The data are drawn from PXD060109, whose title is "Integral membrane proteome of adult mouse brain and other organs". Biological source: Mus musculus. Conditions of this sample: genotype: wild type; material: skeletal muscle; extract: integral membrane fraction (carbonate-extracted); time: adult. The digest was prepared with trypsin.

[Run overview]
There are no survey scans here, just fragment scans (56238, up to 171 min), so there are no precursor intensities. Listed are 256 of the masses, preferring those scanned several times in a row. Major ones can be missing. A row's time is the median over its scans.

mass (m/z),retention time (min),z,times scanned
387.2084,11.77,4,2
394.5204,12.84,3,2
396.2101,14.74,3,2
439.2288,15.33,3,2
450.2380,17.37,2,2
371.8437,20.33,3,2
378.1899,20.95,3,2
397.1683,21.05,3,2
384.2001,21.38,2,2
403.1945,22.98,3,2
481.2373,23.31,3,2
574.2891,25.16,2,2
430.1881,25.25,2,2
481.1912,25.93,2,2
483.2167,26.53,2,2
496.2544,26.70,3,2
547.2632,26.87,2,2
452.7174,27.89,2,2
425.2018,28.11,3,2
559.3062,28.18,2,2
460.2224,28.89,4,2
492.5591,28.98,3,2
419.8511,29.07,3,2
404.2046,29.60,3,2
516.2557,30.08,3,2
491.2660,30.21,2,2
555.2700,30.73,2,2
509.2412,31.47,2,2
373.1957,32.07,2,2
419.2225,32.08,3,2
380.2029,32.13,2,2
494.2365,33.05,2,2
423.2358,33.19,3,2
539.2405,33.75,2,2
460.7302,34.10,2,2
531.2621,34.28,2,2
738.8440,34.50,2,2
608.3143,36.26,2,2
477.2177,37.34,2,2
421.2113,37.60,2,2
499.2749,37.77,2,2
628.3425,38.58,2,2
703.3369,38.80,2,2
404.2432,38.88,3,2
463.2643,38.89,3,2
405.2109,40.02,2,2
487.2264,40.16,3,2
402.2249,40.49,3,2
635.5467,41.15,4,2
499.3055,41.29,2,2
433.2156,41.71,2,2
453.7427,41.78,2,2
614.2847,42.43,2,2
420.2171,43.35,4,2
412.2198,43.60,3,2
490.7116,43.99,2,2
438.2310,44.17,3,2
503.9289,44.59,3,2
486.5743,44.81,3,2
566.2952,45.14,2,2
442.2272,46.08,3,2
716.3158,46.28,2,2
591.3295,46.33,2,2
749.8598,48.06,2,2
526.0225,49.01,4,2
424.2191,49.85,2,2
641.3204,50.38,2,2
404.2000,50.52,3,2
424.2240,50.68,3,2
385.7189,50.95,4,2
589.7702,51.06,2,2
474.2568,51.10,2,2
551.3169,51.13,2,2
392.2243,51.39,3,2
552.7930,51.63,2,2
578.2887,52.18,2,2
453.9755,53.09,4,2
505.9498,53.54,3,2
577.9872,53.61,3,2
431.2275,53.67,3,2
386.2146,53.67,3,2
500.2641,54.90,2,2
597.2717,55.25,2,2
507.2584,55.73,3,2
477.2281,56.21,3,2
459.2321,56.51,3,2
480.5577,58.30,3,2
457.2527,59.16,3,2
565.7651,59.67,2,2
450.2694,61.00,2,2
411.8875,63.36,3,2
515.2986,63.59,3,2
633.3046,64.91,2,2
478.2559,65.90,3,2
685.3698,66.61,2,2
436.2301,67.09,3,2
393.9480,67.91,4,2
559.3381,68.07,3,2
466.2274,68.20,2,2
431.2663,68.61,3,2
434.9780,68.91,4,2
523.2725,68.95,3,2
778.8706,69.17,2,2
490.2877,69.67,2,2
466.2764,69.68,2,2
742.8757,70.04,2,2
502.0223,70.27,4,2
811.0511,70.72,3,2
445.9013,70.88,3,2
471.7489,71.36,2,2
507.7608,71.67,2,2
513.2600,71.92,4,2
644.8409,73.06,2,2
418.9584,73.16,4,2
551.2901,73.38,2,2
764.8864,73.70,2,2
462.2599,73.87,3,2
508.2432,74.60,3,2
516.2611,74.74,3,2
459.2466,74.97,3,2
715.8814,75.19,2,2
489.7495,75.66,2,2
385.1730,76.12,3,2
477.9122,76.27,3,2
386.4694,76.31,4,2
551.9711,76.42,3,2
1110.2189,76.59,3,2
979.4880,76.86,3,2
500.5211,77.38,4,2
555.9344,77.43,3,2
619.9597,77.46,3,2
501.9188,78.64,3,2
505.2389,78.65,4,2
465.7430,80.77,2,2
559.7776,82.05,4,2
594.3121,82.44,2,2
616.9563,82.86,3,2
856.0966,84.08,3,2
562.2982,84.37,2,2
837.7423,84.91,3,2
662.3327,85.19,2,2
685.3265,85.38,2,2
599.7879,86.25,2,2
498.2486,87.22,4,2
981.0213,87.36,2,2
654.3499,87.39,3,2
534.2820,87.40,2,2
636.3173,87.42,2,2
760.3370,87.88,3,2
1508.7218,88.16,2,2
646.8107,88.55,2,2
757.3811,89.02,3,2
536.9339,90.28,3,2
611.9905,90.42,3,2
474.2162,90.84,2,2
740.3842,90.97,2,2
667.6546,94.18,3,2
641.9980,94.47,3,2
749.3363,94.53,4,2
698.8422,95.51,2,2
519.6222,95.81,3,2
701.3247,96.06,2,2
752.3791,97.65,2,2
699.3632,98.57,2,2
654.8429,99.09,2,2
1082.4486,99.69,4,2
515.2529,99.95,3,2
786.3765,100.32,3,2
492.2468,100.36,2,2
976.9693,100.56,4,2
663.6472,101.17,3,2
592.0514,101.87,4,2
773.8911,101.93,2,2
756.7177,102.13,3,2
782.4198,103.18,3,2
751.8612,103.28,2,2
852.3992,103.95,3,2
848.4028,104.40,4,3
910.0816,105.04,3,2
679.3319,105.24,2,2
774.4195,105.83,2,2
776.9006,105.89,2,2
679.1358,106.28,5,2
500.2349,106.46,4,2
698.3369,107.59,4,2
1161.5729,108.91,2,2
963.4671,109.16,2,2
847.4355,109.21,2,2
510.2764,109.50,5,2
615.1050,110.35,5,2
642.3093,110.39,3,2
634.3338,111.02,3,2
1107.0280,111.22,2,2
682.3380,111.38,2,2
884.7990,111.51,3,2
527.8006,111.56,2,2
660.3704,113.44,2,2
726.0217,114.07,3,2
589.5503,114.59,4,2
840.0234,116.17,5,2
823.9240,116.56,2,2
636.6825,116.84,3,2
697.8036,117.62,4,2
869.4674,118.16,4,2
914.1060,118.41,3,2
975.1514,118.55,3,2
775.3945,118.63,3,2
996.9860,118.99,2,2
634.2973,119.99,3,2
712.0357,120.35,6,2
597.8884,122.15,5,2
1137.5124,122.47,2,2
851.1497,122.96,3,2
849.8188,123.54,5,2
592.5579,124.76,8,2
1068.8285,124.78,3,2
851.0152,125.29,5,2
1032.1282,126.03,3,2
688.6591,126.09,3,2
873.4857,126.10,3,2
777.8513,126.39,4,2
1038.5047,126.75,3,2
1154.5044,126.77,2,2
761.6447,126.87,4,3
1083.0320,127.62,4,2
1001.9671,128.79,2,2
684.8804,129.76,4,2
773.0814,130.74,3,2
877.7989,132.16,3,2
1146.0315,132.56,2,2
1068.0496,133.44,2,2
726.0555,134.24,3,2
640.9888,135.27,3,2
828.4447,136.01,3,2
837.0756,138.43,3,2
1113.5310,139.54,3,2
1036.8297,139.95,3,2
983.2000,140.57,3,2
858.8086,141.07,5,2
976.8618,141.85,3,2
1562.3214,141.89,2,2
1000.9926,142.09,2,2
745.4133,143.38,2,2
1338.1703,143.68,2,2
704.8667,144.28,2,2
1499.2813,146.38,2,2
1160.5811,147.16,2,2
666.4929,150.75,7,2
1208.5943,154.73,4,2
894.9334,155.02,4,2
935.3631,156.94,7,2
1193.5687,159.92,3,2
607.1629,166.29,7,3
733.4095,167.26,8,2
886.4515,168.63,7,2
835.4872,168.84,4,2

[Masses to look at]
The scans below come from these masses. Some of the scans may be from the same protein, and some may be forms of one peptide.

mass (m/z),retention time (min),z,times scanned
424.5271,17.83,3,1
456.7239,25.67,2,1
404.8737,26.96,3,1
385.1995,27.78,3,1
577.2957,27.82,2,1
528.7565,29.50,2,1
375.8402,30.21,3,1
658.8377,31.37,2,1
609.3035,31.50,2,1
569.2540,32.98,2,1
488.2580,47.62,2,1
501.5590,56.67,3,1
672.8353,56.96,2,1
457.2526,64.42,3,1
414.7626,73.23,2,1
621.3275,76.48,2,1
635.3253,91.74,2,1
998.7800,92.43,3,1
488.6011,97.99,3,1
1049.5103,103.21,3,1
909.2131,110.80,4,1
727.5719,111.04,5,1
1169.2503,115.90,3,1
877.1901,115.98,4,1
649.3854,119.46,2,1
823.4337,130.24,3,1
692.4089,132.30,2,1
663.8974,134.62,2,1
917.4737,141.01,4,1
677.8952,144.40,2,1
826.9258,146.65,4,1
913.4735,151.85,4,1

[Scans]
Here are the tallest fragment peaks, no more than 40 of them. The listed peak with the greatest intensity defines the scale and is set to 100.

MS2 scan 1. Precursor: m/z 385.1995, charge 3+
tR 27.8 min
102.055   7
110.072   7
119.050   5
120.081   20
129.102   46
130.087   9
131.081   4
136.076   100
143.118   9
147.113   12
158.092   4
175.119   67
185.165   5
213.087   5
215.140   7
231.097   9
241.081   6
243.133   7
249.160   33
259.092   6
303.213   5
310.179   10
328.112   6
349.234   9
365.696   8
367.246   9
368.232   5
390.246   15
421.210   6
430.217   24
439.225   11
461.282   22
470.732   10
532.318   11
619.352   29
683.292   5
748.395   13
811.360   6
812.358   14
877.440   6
Suggested sequence: YIEESAASKR [0.99]
Source protein: Mitochondrial proton/calcium exchanger protein (Letm1, Q9Z2I0)
What each peak is:
102.055: Imm-E
136.076: Imm-Y
158.092: y(1)-NH3
175.119: y(1)
215.140: int IE-CO
231.097: int EE-CO
241.081: int EE-H2O
243.133: int IE
249.160: a(2)
259.092: int EE
303.213: y(2)
310.179: y(6)++
365.696: y(7)-H2O++
390.246: y(3)
430.217: y(8)-H2O++
439.225: y(8)++
461.282: y(4)
532.318: y(5)
619.352: y(6)
748.395: y(7)
877.440: y(8)

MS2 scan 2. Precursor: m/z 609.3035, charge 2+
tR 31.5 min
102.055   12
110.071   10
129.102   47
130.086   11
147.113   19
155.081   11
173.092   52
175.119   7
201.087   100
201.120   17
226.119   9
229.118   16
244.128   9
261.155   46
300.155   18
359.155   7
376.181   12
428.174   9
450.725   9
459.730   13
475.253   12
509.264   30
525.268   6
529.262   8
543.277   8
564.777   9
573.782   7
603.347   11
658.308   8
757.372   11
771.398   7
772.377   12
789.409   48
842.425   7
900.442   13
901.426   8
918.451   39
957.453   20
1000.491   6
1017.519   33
Suggested sequence: AEVEGEKVDNK [0.99]
Source protein: Mitochondrial proton/calcium exchanger protein (Letm1, Q9Z2I0)
What each peak is:
102.055: Imm-E
129.102: y(1)-H2O
130.086: y(1)-NH3
147.113: y(1)
173.092: a(2)
201.087: b(2)
229.118: int EV
244.128: y(2)-NH3
261.155: y(2)
300.155: b(3)
359.155: y(3)-NH3
376.181: y(3)
450.725: y(8)-H2O++
459.730: y(8)++
475.253: y(4)
509.264: y(9)++
564.777: y(10)-H2O++
573.782: y(10)++
603.347: y(5)
771.398: y(7)-H2O
772.377: y(7)-NH3
789.409: y(7)
842.425: b(8)
900.442: y(8)-H2O
901.426: y(8)-NH3
918.451: y(8)
957.453: b(9)
1000.491: y(9)-NH3
1017.519: y(9)

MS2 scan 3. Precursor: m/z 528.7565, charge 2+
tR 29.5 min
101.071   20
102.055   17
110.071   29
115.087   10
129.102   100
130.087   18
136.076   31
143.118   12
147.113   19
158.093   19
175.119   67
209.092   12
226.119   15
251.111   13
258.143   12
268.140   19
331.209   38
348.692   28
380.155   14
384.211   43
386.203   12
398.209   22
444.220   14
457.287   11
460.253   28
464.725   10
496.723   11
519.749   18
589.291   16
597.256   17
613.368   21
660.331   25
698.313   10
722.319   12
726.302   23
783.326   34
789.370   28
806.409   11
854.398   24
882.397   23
Suggested sequence: [Gln->pyro-Glu]-QREAEEGVR [0.99]
Source protein: Plectin (Plec, Q9QXS1)
What each peak is:
101.071: Imm-Q
102.055: Imm-E
158.093: y(1)-NH3
175.119: y(1)
251.111: b(2)-NH3
268.140: b(2)
331.209: y(3)
380.155: b(3)-NH3
460.253: y(4)
464.725: y(8)-NH3++
519.749: parent-H2O++
589.291: y(5)
597.256: b(5)
660.331: y(6)
698.313: a(6)
726.302: b(6)
783.326: b(7)
789.370: y(7)
854.398: a(8)
882.397: b(8)

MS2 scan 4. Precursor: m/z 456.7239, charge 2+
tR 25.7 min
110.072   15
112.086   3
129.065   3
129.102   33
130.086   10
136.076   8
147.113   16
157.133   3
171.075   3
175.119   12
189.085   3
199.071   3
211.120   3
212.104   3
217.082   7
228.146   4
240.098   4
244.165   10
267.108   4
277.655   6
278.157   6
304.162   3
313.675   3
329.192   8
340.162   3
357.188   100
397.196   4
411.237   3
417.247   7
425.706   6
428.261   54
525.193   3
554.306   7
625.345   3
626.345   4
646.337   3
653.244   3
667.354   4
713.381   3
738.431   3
Suggested sequence: [Formyl]-THEEQLK [0.40]
Source protein: Plectin (Plec, Q9QXS1), if the peptide is right
What each peak is:
110.072: Imm-H
129.102: y(1)-H2O
130.086: y(1)-NH3
147.113: y(1)
267.108: b(2)
525.193: b(4)
646.337: y(5)

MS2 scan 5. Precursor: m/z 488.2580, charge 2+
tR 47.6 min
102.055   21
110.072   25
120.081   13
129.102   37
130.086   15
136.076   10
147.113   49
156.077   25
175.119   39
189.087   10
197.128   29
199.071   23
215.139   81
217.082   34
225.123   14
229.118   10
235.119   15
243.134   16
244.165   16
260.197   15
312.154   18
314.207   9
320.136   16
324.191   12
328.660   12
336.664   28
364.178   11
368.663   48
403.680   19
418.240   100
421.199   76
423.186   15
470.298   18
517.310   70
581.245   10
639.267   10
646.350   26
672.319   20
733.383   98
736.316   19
Suggested sequence: ELSEVGSVR [0.99]
Source protein: Plectin (Plec, Q9QXS1)
What each peak is:
102.055: a(1)
175.119: y(1)
189.087: int SE-CO
199.071: int SE-H2O
215.139: a(2)
217.082: int SE
225.123: b(2)-H2O
229.118: int EV
243.134: b(2)
312.154: b(3)-H2O
418.240: y(4)
517.310: y(5)
646.350: y(6)
733.383: y(7)

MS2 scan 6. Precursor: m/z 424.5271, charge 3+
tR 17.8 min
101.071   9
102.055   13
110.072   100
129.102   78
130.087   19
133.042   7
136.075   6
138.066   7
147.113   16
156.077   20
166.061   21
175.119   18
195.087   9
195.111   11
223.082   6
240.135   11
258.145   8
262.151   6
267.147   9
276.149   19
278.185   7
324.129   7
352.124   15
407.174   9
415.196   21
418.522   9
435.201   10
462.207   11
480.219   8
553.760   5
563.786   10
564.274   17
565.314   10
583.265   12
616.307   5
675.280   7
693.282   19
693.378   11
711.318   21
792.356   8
Suggested sequence: [Formyl]-HGEKVEEC[Carbamidomethyl]QK [0.85]
Source protein: Plectin (Plec, Q9QXS1)
What each peak is:
101.071: Imm-Q
102.055: Imm-E
110.072: Imm-H
129.102: y(1)-H2O
130.087: y(1)-NH3
133.042: Imm-C(cam)
138.066: a(1)
147.113: y(1)
166.061: b(1)
195.087: a(2)
223.082: b(2)
258.145: y(2)-NH3
324.129: a(3)
352.124: b(3)
418.522: parent-H2O+++
435.201: y(3)
462.207: b(4)-H2O
480.219: b(4)
553.760: y(9)++
675.280: y(5)-H2O
693.282: y(5)
792.356: y(6)

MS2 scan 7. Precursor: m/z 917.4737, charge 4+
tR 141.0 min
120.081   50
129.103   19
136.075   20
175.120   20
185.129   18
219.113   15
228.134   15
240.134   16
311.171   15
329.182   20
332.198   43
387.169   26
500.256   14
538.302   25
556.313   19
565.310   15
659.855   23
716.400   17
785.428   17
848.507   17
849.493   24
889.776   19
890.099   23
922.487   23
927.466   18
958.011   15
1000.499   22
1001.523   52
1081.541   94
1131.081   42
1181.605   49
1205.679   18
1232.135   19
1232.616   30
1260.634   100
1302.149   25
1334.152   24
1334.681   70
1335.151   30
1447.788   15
Suggested sequence: GAVGSLALFALM[Oxidation]GTTVC[Carbamidomethyl]SAFQHLGWIRPGLGYGSR [0.90]
Source protein: Glutathione S-transferase 3, mitochondrial (Mgst3, Q9CPU4)
What each peak is:
120.081: Imm-F
136.075: Imm-Y
175.120: y(1)
185.129: int LA
219.113: int FA
228.134: b(3)
329.182: int GSLA
332.198: int ALF
538.302: y(10)++
556.313: b(7)
659.855: y(12)++
716.400: y(13)++
889.776: y(24)+++
922.487: y(16)++
927.466: y(25)+++
958.011: y(17)++
1001.523: y(18)++
1081.541: y(19)++
1131.081: y(20)++
1181.605: y(21)++
1232.135: y(22)++
1260.634: y(23)++
1302.149: y(24)-CH4SO++
1334.152: y(24)++

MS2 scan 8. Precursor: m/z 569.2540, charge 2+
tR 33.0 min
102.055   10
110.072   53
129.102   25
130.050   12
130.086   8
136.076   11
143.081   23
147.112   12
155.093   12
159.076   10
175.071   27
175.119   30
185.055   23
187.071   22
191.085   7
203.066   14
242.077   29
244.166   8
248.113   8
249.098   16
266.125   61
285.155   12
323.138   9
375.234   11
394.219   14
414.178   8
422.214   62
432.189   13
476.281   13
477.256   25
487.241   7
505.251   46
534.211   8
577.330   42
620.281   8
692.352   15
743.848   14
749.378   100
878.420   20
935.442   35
Suggested sequence: DSGEGDTTSLR [0.99]
Source protein: Ankyrin-1 (Ank1, Q02357)
What each peak is:
102.055: Imm-E
159.076: int GE-CO
175.071: a(2)
175.119: y(1)
185.055: b(2)-H2O
187.071: int GE
203.066: b(2)
242.077: b(3)-H2O
375.234: y(3)
476.281: y(4)
577.330: y(5)
692.352: y(6)
749.378: y(7)
878.420: y(8)
935.442: y(9)

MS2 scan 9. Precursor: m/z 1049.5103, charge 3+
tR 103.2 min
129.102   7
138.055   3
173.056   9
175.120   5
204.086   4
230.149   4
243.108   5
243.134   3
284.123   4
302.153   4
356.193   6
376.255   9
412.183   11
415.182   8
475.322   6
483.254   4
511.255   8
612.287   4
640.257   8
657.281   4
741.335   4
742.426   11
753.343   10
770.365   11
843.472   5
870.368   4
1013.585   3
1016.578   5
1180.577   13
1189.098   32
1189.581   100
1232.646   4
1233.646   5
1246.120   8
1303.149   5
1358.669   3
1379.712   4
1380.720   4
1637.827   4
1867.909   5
Suggested sequence: GDELQNIPGEQVTEEQFTDEQGNIVTKK [0.90]
Source protein: Ankyrin-1 (Ank1, Q02357)
What each peak is:
129.102: y(1)-H2O
173.056: b(2)
284.123: int PGE
356.193: int LQN
376.255: y(3)
412.183: int PGEQ
415.182: b(4)
475.322: y(4)
640.257: b(6)-NH3
657.281: b(6)
753.343: b(7)-NH3
770.365: b(7)
1016.578: y(9)
1180.577: y(21)-NH3++
1232.646: y(11)
1233.646: y(11) M+1
1379.712: y(12)
1380.720: y(12) M+1

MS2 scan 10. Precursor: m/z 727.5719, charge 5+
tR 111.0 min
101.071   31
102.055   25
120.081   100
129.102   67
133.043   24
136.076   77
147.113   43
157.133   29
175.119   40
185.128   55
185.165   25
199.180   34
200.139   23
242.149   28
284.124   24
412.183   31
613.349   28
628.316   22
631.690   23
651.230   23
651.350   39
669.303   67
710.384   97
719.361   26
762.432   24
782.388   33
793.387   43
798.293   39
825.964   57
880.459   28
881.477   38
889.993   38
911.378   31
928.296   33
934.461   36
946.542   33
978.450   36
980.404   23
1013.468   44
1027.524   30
Suggested sequence: VFLKGDELQNIPGEQVTEEQFTDEQGNIVTKK [0.60]
Source protein: a variant or close relative of Ankyrin-1 (Ank1, Q02357), if the peptide is right
What each peak is:
101.071: Imm-Q
102.055: Imm-E
120.081: Imm-F
129.102: y(1)-H2O
147.113: y(1)

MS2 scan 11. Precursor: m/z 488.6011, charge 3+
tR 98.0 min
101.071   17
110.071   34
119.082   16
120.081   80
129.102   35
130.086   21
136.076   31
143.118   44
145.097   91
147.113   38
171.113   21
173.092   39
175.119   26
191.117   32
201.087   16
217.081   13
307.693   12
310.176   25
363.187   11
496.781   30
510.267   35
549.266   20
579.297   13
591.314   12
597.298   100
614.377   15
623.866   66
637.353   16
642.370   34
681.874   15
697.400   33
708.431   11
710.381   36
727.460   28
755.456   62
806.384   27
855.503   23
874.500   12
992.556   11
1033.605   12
Suggested sequence: TAEAVHFATLLYK [0.99]
Source protein: Ankyrin-1 (Ank1, Q02357)
What each peak is:
110.071: Imm-H
120.081: Imm-F
129.102: y(1)-H2O
130.086: y(1)-NH3
136.076: Imm-Y
145.097: a(2)
147.113: y(1)
173.092: b(2)
310.176: y(2)
496.781: y(8)++
637.353: y(11)-H2O++
681.874: y(12)++
708.431: y(6)
855.503: y(7)
992.556: y(8)
Probable second peptide in the scan: AFGRPILLSSTFR [z=3] - y(1) 175.119, y(4) 510.267, y(5) 597.298, b(6) 642.370, y(6) 710.381, b(7) 755.456, y(9) 1033.605

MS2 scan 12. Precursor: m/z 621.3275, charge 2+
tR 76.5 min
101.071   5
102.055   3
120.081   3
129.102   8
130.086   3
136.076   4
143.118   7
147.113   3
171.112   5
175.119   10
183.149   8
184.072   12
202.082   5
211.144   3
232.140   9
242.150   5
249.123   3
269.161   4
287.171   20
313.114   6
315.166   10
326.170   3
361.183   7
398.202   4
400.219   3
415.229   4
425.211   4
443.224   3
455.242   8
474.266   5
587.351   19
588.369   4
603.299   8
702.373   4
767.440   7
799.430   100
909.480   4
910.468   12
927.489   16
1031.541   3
Suggested sequence: GSGLQPDLIEGR [0.99]
Source protein: Ankyrin-1 (Ank1, Q02357)
What each peak is:
101.071: Imm-Q
102.055: Imm-E
143.118: int GL-CO
171.112: int GL
175.119: y(1)
184.072: b(3)-H2O
202.082: b(3)
232.140: y(2)
242.150: int LQ
287.171: a(4)
315.166: b(4)
326.170: int PDL
361.183: y(3)
400.219: y(7)++
415.229: a(5)
425.211: b(5)-H2O
443.224: b(5)
455.242: y(8)-H2O++
474.266: y(4)
587.351: y(5)
702.373: y(6)
799.430: y(7)
909.480: y(8)-H2O
910.468: y(8)-NH3
927.489: y(8)

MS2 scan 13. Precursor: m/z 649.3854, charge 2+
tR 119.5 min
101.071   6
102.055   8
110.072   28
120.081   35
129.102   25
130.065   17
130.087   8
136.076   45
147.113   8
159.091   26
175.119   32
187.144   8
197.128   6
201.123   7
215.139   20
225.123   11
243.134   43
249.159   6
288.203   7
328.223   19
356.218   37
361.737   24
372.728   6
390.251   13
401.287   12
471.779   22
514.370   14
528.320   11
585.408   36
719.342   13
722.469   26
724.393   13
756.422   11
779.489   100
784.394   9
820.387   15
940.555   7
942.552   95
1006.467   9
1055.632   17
Suggested sequence: IEAENRALILR [0.99]
Source protein: Plectin (Plec, Q9QXS1)
What each peak is:
102.055: Imm-E
175.119: y(1)
215.139: a(2)
225.123: b(2)-H2O
243.134: b(2)
288.203: y(2)
401.287: y(3)
514.370: y(4)
528.320: y(9)++
585.408: y(5)
784.394: b(7)
1055.632: y(9)

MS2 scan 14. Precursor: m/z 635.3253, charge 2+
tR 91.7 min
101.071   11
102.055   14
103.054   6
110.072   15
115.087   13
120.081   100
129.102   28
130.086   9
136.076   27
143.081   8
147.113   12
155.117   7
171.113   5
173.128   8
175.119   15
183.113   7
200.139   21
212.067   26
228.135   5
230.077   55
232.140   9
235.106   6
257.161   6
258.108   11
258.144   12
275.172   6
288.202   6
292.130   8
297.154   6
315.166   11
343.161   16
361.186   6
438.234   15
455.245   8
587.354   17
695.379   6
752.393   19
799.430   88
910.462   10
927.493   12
Compared with scan 12, the neutral mass is about 28.00 Da heavier. Recurring here: that scan's y(1), y(2), y(3), y(5), y(7) and y(8). Moved by the same mass: that scan's b(3) to 230.077, b(4) to 343.161.
Suggested sequence: [Formyl]-GSGLQPDLIEGR [0.85]; else GS[Formyl]GLQPDLIEGR [0.05]
Source protein: Ankyrin-1 (Ank1, Q02357)
What each peak is (top candidate):
101.071: Imm-Q
102.055: Imm-E
175.119: y(1)
212.067: b(3)-H2O
230.077: b(3)
232.140: y(2)
258.144: int SGL
315.166: a(4)
343.161: b(4)
361.186: y(3)
455.245: y(8)-H2O++
587.354: y(5)
799.430: y(7)
910.462: y(8)-NH3
927.493: y(8)

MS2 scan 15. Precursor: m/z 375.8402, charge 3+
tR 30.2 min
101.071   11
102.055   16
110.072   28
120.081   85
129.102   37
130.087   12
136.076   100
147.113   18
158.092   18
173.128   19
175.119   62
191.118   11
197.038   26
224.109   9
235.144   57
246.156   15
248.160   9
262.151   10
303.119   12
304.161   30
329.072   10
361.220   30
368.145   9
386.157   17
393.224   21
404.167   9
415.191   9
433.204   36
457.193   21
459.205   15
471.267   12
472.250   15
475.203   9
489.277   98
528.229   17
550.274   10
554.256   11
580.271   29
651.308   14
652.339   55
Suggested sequence: [Formyl]-HHTAAFEER [0.90]
Source protein: Plectin (Plec, Q9QXS1)
What each peak is:
102.055: Imm-E
110.072: Imm-H
120.081: Imm-F
158.092: y(1)-NH3
175.119: y(1)
303.119: b(2)
304.161: y(2)
386.157: b(3)-H2O
404.167: b(3)
415.191: y(3)-H2O
433.204: y(3)
457.193: b(4)-H2O
475.203: b(4)
528.229: b(5)-H2O
580.271: y(4)
651.308: y(5)

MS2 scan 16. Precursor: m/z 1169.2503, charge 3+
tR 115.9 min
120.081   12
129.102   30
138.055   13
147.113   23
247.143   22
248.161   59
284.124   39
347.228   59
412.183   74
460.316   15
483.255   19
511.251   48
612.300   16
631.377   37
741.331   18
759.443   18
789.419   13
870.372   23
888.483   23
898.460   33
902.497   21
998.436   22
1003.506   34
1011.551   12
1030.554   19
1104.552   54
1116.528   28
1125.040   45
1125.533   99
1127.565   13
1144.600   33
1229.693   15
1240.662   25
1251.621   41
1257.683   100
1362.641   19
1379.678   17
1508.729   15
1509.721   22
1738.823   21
Suggested sequence: VFLKGDELQNIPGEQVTEEQFTDEQGNIVTK [0.99]
Source protein: a variant or close relative of Ankyrin-1 (Ank1, Q02357)
What each peak is:
120.081: Imm-F
129.102: y(1)-H2O
147.113: y(1)
247.143: b(2)
248.161: y(2)
284.124: int PGE
347.228: y(3)
412.183: int PGEQ
460.316: y(4)
511.251: int PGEQV
612.300: int PGEQVT
631.377: y(6)
759.443: y(7)
789.419: b(7)
888.483: y(8)
902.497: b(8)
1003.506: y(9)
1030.554: b(9)
1104.552: y(10)
1116.528: y(20)-NH3++
1125.040: y(20)++
1125.533: y(20)++ M+1
1127.565: b(10)-NH3
1144.600: b(10)
1229.693: a(11)
1240.662: b(11)-NH3
1251.621: y(11)
1257.683: b(11)
1362.641: y(12)-NH3
1379.678: y(12)
1508.729: y(13)
1509.721: y(27)++
1738.823: y(15)

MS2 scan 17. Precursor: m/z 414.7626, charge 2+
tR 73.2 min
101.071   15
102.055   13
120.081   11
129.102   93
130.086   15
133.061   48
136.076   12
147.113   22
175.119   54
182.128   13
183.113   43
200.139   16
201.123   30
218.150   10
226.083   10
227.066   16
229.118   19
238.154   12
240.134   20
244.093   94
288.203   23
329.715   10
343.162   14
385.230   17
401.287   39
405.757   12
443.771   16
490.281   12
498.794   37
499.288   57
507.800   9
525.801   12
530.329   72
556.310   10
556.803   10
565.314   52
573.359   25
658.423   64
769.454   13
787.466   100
Suggested sequence: [Formyl]-VKLELAK [0.35]
Source protein: Mitochondrial proton/calcium exchanger protein (Letm1, Q9Z2I0), if the peptide is right
What each peak is:
102.055: Imm-E
129.102: y(1)-H2O
130.086: y(1)-NH3
147.113: y(1)
200.139: y(2)-H2O
201.123: y(2)-NH3
218.150: y(2)
238.154: b(2)-H2O
405.757: parent-H2O++
573.359: y(5)

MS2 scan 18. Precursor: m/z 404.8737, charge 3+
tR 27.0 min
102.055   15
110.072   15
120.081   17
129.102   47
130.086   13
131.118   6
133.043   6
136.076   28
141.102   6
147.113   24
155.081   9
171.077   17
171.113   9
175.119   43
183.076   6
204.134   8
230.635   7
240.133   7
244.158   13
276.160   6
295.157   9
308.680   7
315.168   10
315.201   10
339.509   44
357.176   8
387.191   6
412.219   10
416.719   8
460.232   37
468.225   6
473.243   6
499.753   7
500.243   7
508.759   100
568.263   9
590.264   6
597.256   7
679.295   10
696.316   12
Suggested sequence: [Gln->pyro-Glu]-QREAEEGVRR [0.90]
Source protein: Plectin (Plec, Q9QXS1)
What each peak is:
102.055: Imm-E
175.119: y(1)
244.158: y(4)++
308.680: y(5)++
468.225: b(4)
473.243: y(8)++
597.256: b(5)

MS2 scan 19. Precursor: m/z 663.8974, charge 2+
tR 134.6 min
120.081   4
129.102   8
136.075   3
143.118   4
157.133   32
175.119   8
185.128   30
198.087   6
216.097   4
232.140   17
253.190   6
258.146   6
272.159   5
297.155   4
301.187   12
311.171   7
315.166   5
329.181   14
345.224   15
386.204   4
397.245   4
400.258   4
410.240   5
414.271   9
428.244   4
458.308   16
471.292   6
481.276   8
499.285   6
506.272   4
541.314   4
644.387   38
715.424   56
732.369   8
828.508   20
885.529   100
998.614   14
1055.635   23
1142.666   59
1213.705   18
Suggested sequence: IASGLGLAWIIGR [0.99]
Source protein: Glutathione S-transferase 3, mitochondrial (Mgst3, Q9CPU4)
What each peak is:
157.133: a(2)
175.119: y(1)
185.128: b(2)
198.087: int ASG-H2O
216.097: int ASG
232.140: y(2)
258.146: int SGL
272.159: b(3)
301.187: a(4)
311.171: b(4)-H2O
315.166: int SGLG
329.181: b(4)
345.224: y(3)
458.308: y(4)
471.292: a(6)
481.276: b(6)-H2O
499.285: b(6)
644.387: y(5)
715.424: y(6)
828.508: y(7)
885.529: y(8)
998.614: y(9)
1055.635: y(10)
1142.666: y(11)
1213.705: y(12)

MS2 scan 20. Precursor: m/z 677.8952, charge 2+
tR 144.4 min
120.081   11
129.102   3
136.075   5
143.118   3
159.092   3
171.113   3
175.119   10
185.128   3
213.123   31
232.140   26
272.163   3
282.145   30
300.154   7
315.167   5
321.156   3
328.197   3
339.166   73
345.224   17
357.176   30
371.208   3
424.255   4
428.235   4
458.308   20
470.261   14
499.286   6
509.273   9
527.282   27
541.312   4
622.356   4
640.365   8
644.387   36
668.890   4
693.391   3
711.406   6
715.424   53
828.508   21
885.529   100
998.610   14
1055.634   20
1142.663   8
Relative to scan 19, the neutral mass is about 28.00 Da heavier. Recurring here: scan 19's y(4), y(5), y(6), y(7), y(8), y(9), y(10) and y(11). Shifted by that mass: that scan's b(2) to 213.123, b(3) to 300.154, b(4) to 357.176, b(6) to 527.282.
Suggested sequence: [Formyl]-IASGLGLAWIIGR [0.90]
Source protein: Glutathione S-transferase 3, mitochondrial (Mgst3, Q9CPU4)
What each peak is:
143.118: int GL-CO
159.092: Imm-W
171.113: int GL
175.119: y(1)
185.128: a(2)
213.123: b(2)
232.140: y(2)
272.163: a(3)
282.145: b(3)-H2O
300.154: b(3)
315.167: int SGLG
328.197: y(3)-NH3
339.166: b(4)-H2O
345.224: y(3)
357.176: b(4)
371.208: int LAW
458.308: y(4)
470.261: b(5)
499.286: a(6)
509.273: b(6)-H2O
527.282: b(6)
622.356: b(7)-H2O
640.365: b(7)
644.387: y(5)
668.890: parent-H2O++
693.391: b(8)-H2O
711.406: b(8)
715.424: y(6)
828.508: y(7)
885.529: y(8)
998.610: y(9)
1055.634: y(10)
1142.663: y(11)

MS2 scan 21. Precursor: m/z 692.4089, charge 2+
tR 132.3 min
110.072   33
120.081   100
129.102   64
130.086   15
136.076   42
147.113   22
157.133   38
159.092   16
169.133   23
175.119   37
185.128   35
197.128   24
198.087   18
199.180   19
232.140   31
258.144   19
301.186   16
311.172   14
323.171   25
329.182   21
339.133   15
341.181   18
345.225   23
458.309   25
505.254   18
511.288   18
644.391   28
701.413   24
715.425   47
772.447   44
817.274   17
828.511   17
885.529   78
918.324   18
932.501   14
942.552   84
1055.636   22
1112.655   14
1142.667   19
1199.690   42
Suggested sequence: unknown

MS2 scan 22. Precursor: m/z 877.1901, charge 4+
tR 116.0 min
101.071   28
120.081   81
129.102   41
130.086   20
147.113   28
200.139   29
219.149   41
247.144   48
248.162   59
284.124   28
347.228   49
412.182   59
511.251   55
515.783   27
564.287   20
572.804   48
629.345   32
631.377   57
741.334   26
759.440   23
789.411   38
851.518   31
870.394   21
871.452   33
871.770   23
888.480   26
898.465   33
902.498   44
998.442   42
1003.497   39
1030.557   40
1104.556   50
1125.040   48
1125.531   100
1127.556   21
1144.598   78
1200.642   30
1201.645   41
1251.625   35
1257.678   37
The same neutral mass as scan 16, in a different charge state and at about the same time. The peaks in common include scan 16's y(3), y(6), y(7), y(8), y(9), y(10), y(11) and y(20)++.
Suggested sequence: VFLKGDELQNIPGEQVTEEQFTDEQGNIVTK [0.99]
Source protein: a variant or close relative of Ankyrin-1 (Ank1, Q02357)
What each peak is:
101.071: Imm-Q
120.081: Imm-F
129.102: y(1)-H2O
130.086: y(1)-NH3
147.113: y(1)
219.149: a(2)
247.144: b(2)
248.162: y(2)
284.124: int PGE
347.228: y(3)
412.182: int PGEQ
511.251: int PGEQV
515.783: b(9)++
564.287: b(10)-NH3++
572.804: b(10)++
629.345: b(11)++
631.377: y(6)
759.440: y(7)
789.411: b(7)
871.452: y(8)-NH3
888.480: y(8)
902.498: b(8)
1003.497: y(9)
1030.557: b(9)
1104.556: y(10)
1125.040: y(20)++
1144.598: b(10)
1251.625: y(11)
1257.678: b(11)

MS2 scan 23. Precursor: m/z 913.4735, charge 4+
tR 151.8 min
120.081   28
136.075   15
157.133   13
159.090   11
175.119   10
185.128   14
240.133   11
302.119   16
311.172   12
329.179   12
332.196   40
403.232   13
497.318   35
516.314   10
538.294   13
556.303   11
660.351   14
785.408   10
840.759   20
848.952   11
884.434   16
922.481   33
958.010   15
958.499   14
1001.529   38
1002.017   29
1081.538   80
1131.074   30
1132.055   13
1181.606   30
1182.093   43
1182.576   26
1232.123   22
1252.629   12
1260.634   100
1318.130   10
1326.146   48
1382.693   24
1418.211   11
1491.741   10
Against scan 7, the neutral mass is about 16.00 Da lighter. Recurring here: scan 7's y(16)++, y(17)++, y(18)++, y(19)++, y(20)++, y(21)++, y(22)++ and y(23)++. Shifted by that mass, divided by the ion's charge: scan 7's y(24)++ to 1326.146, y(24)+++ to 884.434.
Suggested sequence: GAVGSLALFALMGTTVC[Carbamidomethyl]SAFQHLGWIRPGLGYGSR [0.90]
Source protein: Glutathione S-transferase 3, mitochondrial (Mgst3, Q9CPU4)
What each peak is:
120.081: Imm-F
136.075: Imm-Y
157.133: int LA-CO
159.090: Imm-W
175.119: y(1)
185.128: int LA
329.179: int GSLA
332.196: int ALF
403.232: int ALFA
538.294: y(10)++
556.303: b(7)
840.759: y(23)+++
848.952: y(15)++
884.434: y(24)+++
922.481: y(16)++
958.010: y(17)++
1001.529: y(18)++
1081.538: y(19)++
1131.074: y(20)++
1181.606: y(21)++
1232.123: y(22)++
1260.634: y(23)++
1326.146: y(24)++
1382.693: y(25)++
1418.211: y(26)++
1491.741: y(27)++

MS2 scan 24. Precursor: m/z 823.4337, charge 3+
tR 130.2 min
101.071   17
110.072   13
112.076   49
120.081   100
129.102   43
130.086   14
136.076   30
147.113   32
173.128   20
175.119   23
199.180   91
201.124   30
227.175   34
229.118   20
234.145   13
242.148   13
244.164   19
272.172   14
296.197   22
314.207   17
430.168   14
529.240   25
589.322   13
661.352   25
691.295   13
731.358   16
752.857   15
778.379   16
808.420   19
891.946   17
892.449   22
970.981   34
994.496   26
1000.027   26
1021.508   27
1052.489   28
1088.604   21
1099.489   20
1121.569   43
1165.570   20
Suggested sequence: LISLTSALD[Dehydrated]DNKDGNINIDDLVK [0.10]; else LISLTSALDD[Dehydrated]NKDGNINIDDLVK [0.10]; else LISLTSALDDNKD[Dehydrated]GNINIDDLVK [0.10]
Source protein: Mitochondrial proton/calcium exchanger protein (Letm1, Q9Z2I0), if the peptide is right
What each peak is (top candidate):
129.102: y(1)-H2O
130.086: y(1)-NH3
147.113: y(1)
199.180: a(2)
227.175: b(2)
296.197: b(3)-H2O
314.207: b(3)
589.322: y(5)
778.379: y(14)-NH3++
891.946: y(16)++
892.449: y(16)++ M+1
970.981: y(18)++
1021.508: y(19)++
1121.569: y(21)++

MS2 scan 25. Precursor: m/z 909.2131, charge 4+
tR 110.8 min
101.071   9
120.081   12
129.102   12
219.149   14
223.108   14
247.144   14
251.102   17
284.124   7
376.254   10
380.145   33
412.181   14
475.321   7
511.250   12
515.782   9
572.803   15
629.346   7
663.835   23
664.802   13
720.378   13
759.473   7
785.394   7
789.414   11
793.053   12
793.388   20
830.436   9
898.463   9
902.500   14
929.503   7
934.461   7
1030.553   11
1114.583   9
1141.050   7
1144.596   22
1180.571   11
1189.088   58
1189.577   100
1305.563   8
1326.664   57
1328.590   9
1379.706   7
Relative to scan 22, this peptide measures about 128.09 Da heavier. Recurring here: that scan's b(2), b(7), b(8), b(9), b(9)++, b(10), b(10)++ and b(11)++. Moved by the same mass, divided by the ion's charge: scan 22's y(2) to 376.254 (y(3) here), y(3) to 475.321 (y(4) here), y(6) to 759.473 (y(7) here), y(11) to 1379.706 (y(12) here), y(20)++ to 1189.088 (y(21)++ here).
Suggested sequence: VFLKGDELQNIPGEQVTEEQFTDEQGNIVTKK [0.90]
Source protein: a variant or close relative of Ankyrin-1 (Ank1, Q02357)
What each peak is:
101.071: Imm-Q
120.081: Imm-F
129.102: y(1)-H2O
219.149: a(2)
247.144: b(2)
284.124: int PGE
376.254: y(3)
412.181: int PGEQ
475.321: y(4)
511.250: int PGEQV
515.782: b(9)++
572.803: b(10)++
629.346: b(11)++
759.473: y(7)
789.414: b(7)
793.053: y(21)+++
793.388: y(21)+++ M+1
902.500: b(8)
1030.553: b(9)
1114.583: y(10)-NH3
1144.596: b(10)
1180.571: y(21)-NH3++
1189.088: y(21)++
1379.706: y(12)

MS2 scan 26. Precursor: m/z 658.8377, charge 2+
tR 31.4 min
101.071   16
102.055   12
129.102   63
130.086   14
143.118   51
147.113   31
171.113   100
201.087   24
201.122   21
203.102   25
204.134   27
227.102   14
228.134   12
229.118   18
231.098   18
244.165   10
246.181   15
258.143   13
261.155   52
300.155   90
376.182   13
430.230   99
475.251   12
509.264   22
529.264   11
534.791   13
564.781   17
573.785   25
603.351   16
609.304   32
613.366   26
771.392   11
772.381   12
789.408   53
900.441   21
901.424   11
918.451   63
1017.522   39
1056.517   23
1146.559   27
Against scan 2, this peptide measures about 99.07 Da heavier. Shared peaks include scan 2's y(3), y(4), y(5), y(7), y(8), y(9), y(9)++ and y(10)++. Moved by the same mass: scan 2's b(2) to 300.155 (b(3) here), b(9) to 1056.517 (b(10) here).
Suggested sequence: VAEVEGEKVDNK [0.99]
Source protein: Mitochondrial proton/calcium exchanger protein (Letm1, Q9Z2I0)
What each peak is:
102.055: Imm-E
129.102: y(1)-H2O
130.086: y(1)-NH3
143.118: a(2)
147.113: y(1)
171.113: b(2)
201.087: int AE
201.122: int EV-CO
229.118: int EV
258.143: int EK
261.155: y(2)
300.155: b(3)
376.182: y(3)
475.251: y(4)
509.264: y(9)++
564.781: y(10)-H2O++
573.785: y(10)++
603.351: y(5)
609.304: y(11)++
771.392: y(7)-H2O
772.381: y(7)-NH3
789.408: y(7)
900.441: y(8)-H2O
901.424: y(8)-NH3
918.451: y(8)
1017.522: y(9)
1056.517: b(10)
1146.559: y(10)

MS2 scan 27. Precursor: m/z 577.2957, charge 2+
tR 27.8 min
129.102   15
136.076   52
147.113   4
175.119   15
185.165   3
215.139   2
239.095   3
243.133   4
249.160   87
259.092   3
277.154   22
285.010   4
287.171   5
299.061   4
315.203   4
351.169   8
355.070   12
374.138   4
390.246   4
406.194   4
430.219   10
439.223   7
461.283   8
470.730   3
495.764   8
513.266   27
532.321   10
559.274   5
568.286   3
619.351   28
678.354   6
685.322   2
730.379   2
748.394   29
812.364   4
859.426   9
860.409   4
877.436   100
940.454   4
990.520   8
The same neutral mass as scan 1, at another charge and at about the same time. Recurring here: scan 1's y(1), y(3), y(4), y(5), y(6), y(7), y(8) and y(8)++.
Suggested sequence: YIEESAASKR [0.99]
Source protein: Mitochondrial proton/calcium exchanger protein (Letm1, Q9Z2I0)
What each peak is:
136.076: Imm-Y
175.119: y(1)
215.139: int IE-CO
243.133: int IE
249.160: a(2)
259.092: int EE
277.154: b(2)
287.171: int ASK
390.246: y(3)
406.194: b(3)
430.219: y(8)-H2O++
439.223: y(8)++
461.283: y(4)
495.764: y(9)++
532.321: y(5)
568.286: parent-H2O++
619.351: y(6)
730.379: y(7)-H2O
748.394: y(7)
859.426: y(8)-H2O
860.409: y(8)-NH3
877.436: y(8)
990.520: y(9)

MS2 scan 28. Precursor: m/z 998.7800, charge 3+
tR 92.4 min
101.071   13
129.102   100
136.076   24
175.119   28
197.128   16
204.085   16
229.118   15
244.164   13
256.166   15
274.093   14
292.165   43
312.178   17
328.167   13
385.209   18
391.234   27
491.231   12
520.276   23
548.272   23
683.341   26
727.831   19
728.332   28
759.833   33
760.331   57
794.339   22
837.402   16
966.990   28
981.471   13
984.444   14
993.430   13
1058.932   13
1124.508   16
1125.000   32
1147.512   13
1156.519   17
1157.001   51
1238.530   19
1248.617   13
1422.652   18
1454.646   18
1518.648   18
Suggested sequence: YKVEYPVMYSTDPENGHM[Oxidation]FNC[Carbamidomethyl]IQR [0.90]
Source protein: Glutathione S-transferase 3, mitochondrial (Mgst3, Q9CPU4)
What each peak is:
101.071: Imm-Q
136.076: Imm-Y
175.119: y(1)
292.165: b(2)
328.167: int PVM
391.234: b(3)
491.231: int YPVM
520.276: b(4)
683.341: b(5)
727.831: y(12)-CH4SO++
728.332: y(12)-CH4SO++ M+1
759.833: y(12)++
760.331: y(12)++ M+1
837.402: y(6)
984.444: y(7)
1518.648: y(12)

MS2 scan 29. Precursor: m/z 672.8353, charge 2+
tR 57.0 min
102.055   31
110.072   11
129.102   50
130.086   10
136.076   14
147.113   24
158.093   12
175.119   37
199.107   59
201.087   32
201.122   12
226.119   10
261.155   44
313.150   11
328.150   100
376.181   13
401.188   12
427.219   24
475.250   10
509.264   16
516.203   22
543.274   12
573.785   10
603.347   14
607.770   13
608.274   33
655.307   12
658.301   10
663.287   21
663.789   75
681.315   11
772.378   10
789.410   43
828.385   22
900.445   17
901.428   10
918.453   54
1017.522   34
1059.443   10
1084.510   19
Compared with scan 26, the neutral mass is about 28.00 Da heavier. The peaks in common include scan 26's y(3), y(4), y(5), y(7), y(8), y(9), y(9)++ and y(10)++. Shifted by that mass: scan 26's b(2) to 199.107, b(3) to 328.150, b(10) to 1084.510.
Suggested sequence: [Formyl]-VAEVEGEKVDNK [0.85]
Source protein: Mitochondrial proton/calcium exchanger protein (Letm1, Q9Z2I0)
What each peak is:
102.055: Imm-E
129.102: y(1)-H2O
130.086: y(1)-NH3
147.113: y(1)
199.107: b(2)
201.087: int AE
261.155: y(2)
328.150: b(3)
376.181: y(3)
427.219: b(4)
475.250: y(4)
509.264: y(9)++
573.785: y(10)++
603.347: y(5)
772.378: y(7)-NH3
789.410: y(7)
900.445: y(8)-H2O
901.428: y(8)-NH3
918.453: y(8)
1017.522: y(9)
1084.510: b(10)

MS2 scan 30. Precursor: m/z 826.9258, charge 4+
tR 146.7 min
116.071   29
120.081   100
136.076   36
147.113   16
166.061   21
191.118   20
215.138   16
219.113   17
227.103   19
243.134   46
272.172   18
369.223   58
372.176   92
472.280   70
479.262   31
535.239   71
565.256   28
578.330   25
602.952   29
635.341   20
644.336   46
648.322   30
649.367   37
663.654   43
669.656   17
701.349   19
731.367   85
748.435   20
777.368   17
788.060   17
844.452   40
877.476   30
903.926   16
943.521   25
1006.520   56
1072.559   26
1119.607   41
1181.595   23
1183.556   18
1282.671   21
Suggested sequence: [Formyl]-HISDLYEDLRDGHNLISLLEVLSGDSLPR [0.20]; else HIS[Formyl]DLYEDLRDGHNLISLLEVLSGDSLPR [0.05]
Source protein: Plectin (Plec, Q9QXS1), if the peptide is right
What each peak is (top candidate):
136.076: Imm-Y
166.061: b(1)
272.172: y(2)
565.256: b(14)+++
602.952: b(15)+++
644.336: y(6)
669.656: b(17)+++
731.367: y(7)
788.060: b(20)+++
844.452: y(8)
903.926: b(15)++
943.521: y(9)
1072.559: y(10)
1181.595: b(20)++

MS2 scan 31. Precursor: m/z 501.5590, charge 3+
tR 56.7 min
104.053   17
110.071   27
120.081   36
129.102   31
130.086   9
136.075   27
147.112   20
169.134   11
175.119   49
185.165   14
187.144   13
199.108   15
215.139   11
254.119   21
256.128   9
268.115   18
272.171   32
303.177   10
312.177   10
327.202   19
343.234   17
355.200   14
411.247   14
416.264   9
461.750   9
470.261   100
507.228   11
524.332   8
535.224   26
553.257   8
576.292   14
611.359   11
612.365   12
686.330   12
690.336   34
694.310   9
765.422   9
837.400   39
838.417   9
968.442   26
Suggested sequence: PENGHMFNC[Carbamidomethyl]IQR [0.99]
Source protein: Glutathione S-transferase 3, mitochondrial (Mgst3, Q9CPU4)
What each peak is:
104.053: Imm-M
110.071: Imm-H
120.081: Imm-F
175.119: y(1)
199.108: a(2)
268.115: b(5)++
303.177: y(2)
416.264: y(3)
507.228: a(5)
535.224: b(5)
553.257: y(8)++
576.292: y(4)
690.336: y(5)
694.310: y(11)-H2O++
837.400: y(6)
968.442: y(7)

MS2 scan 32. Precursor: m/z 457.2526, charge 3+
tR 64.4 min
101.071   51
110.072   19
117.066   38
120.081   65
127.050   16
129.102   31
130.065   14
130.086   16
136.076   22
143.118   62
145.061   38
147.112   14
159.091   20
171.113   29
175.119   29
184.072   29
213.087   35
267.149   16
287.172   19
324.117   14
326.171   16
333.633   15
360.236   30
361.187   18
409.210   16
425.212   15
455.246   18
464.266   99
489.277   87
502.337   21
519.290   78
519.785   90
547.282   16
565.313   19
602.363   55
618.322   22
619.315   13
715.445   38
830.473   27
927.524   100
Against scan 12, the neutral mass is about 128.10 Da heavier. Moved by the same mass: that scan's y(2) to 360.236 (y(3) here), y(3) to 489.277 (y(4) here), y(4) to 602.363 (y(5) here), y(5) to 715.445 (y(6) here), y(6) to 830.473 (y(7) here).
Suggested sequence: GSGLQPDLIEGRK [0.99]
Source protein: Ankyrin-1 (Ank1, Q02357)
What each peak is:
101.071: Imm-Q
117.066: a(2)
127.050: b(2)-H2O
129.102: y(1)-H2O
130.086: y(1)-NH3
143.118: int GL-CO
145.061: b(2)
147.112: y(1)
171.113: int GL
184.072: b(3)-H2O
213.087: int PD
326.171: int PDL
360.236: y(3)
425.212: b(5)-H2O
464.266: y(8)++
489.277: y(4)
519.290: y(9)-H2O++
519.785: y(9)-NH3++
602.363: y(5)
715.445: y(6)
830.473: y(7)
927.524: y(8)

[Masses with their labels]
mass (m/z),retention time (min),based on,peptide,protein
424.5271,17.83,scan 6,[Formyl]-HGEKVEEC[Carbamidomethyl]QK,Plec
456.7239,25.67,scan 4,[Formyl]-THEEQLK (only a guess),"Plec, if the peptide is right"
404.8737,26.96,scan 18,[Gln->pyro-Glu]-QREAEEGVRR,Plec
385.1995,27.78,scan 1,YIEESAASKR,Letm1
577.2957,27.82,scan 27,YIEESAASKR,Letm1
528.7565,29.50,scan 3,[Gln->pyro-Glu]-QREAEEGVR,Plec
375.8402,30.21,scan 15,[Formyl]-HHTAAFEER,Plec
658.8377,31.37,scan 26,VAEVEGEKVDNK,Letm1
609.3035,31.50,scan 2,AEVEGEKVDNK,Letm1
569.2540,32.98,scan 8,DSGEGDTTSLR,Ank1
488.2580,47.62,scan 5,ELSEVGSVR,Plec
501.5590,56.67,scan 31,PENGHMFNC[Carbamidomethyl]IQR,Mgst3
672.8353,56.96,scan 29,[Formyl]-VAEVEGEKVDNK,Letm1
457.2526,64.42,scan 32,GSGLQPDLIEGRK,Ank1
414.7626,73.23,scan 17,[Formyl]-VKLELAK (only a guess),"Letm1, if the peptide is right"
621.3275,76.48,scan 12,GSGLQPDLIEGR,Ank1
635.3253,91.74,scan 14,[Formyl]-GSGLQPDLIEGR (site uncertain),Ank1
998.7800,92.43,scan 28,YKVEYPVMYSTDPENGHM[Oxidation]FNC[Carbamidomethyl]IQR,Mgst3
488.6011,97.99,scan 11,TAEAVHFATLLYK,Ank1
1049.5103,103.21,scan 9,GDELQNIPGEQVTEEQFTDEQGNIVTKK,Ank1
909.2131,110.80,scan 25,VFLKGDELQNIPGEQVTEEQFTDEQGNIVTKK,a variant or close relative of Ank1
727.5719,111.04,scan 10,VFLKGDELQNIPGEQVTEEQFTDEQGNIVTKK (uncertain),"a variant or close relative of Ank1, if the peptide is right"
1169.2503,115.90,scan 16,VFLKGDELQNIPGEQVTEEQFTDEQGNIVTK,a variant or close relative of Ank1
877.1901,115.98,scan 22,VFLKGDELQNIPGEQVTEEQFTDEQGNIVTK,a variant or close relative of Ank1
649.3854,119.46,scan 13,IEAENRALILR,Plec
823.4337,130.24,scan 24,LISLTSALD[Dehydrated]DNKDGNINIDDLVK (only a guess),"Letm1, if the peptide is right"
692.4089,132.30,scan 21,no label,-
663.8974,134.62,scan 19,IASGLGLAWIIGR,Mgst3
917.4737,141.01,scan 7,GAVGSLALFALM[Oxidation]GTTVC[Carbamidomethyl]SAFQHLGWIRPGLGYGSR,Mgst3
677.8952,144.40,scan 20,[Formyl]-IASGLGLAWIIGR,Mgst3
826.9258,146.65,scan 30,[Formyl]-HISDLYEDLRDGHNLISLLEVLSGDSLPR (only a guess),"Plec, if the peptide is right"
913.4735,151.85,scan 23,GAVGSLALFALMGTTVC[Carbamidomethyl]SAFQHLGWIRPGLGYGSR,Mgst3

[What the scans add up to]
- Scans 1, 2, 26, 27 and 29: 3 peptides of Mitochondrial proton/calcium exchanger protein (Letm1, Q9Z2I0). These scans cover residues 451-462 and 597-606 of its 738 residues. Scans 17 and 24 may belong here too.
- Scans 3, 5, 6, 13, 15 and 18: 6 peptides of Plectin (Plec, Q9QXS1). These scans cover residues 445-453, 1406-1415, 2392-2402, 2704-2713 and 3484-3492 of its 4691 residues. Scans 4 and 30 may belong here too.
- Scans 7, 19, 20, 23, 28 and 31: 4 peptides of Glutathione S-transferase 3, mitochondrial (Mgst3, Q9CPU4). These scans cover residues 36-59, 85-97 and 115-149 of its 153 residues.
- Scans 8, 9, 11, 12, 14, 16, 22, 25 and 32: 7 peptides of Ankyrin-1 (Ank1, Q02357) or of its close relatives. Scan 10 may belong here too.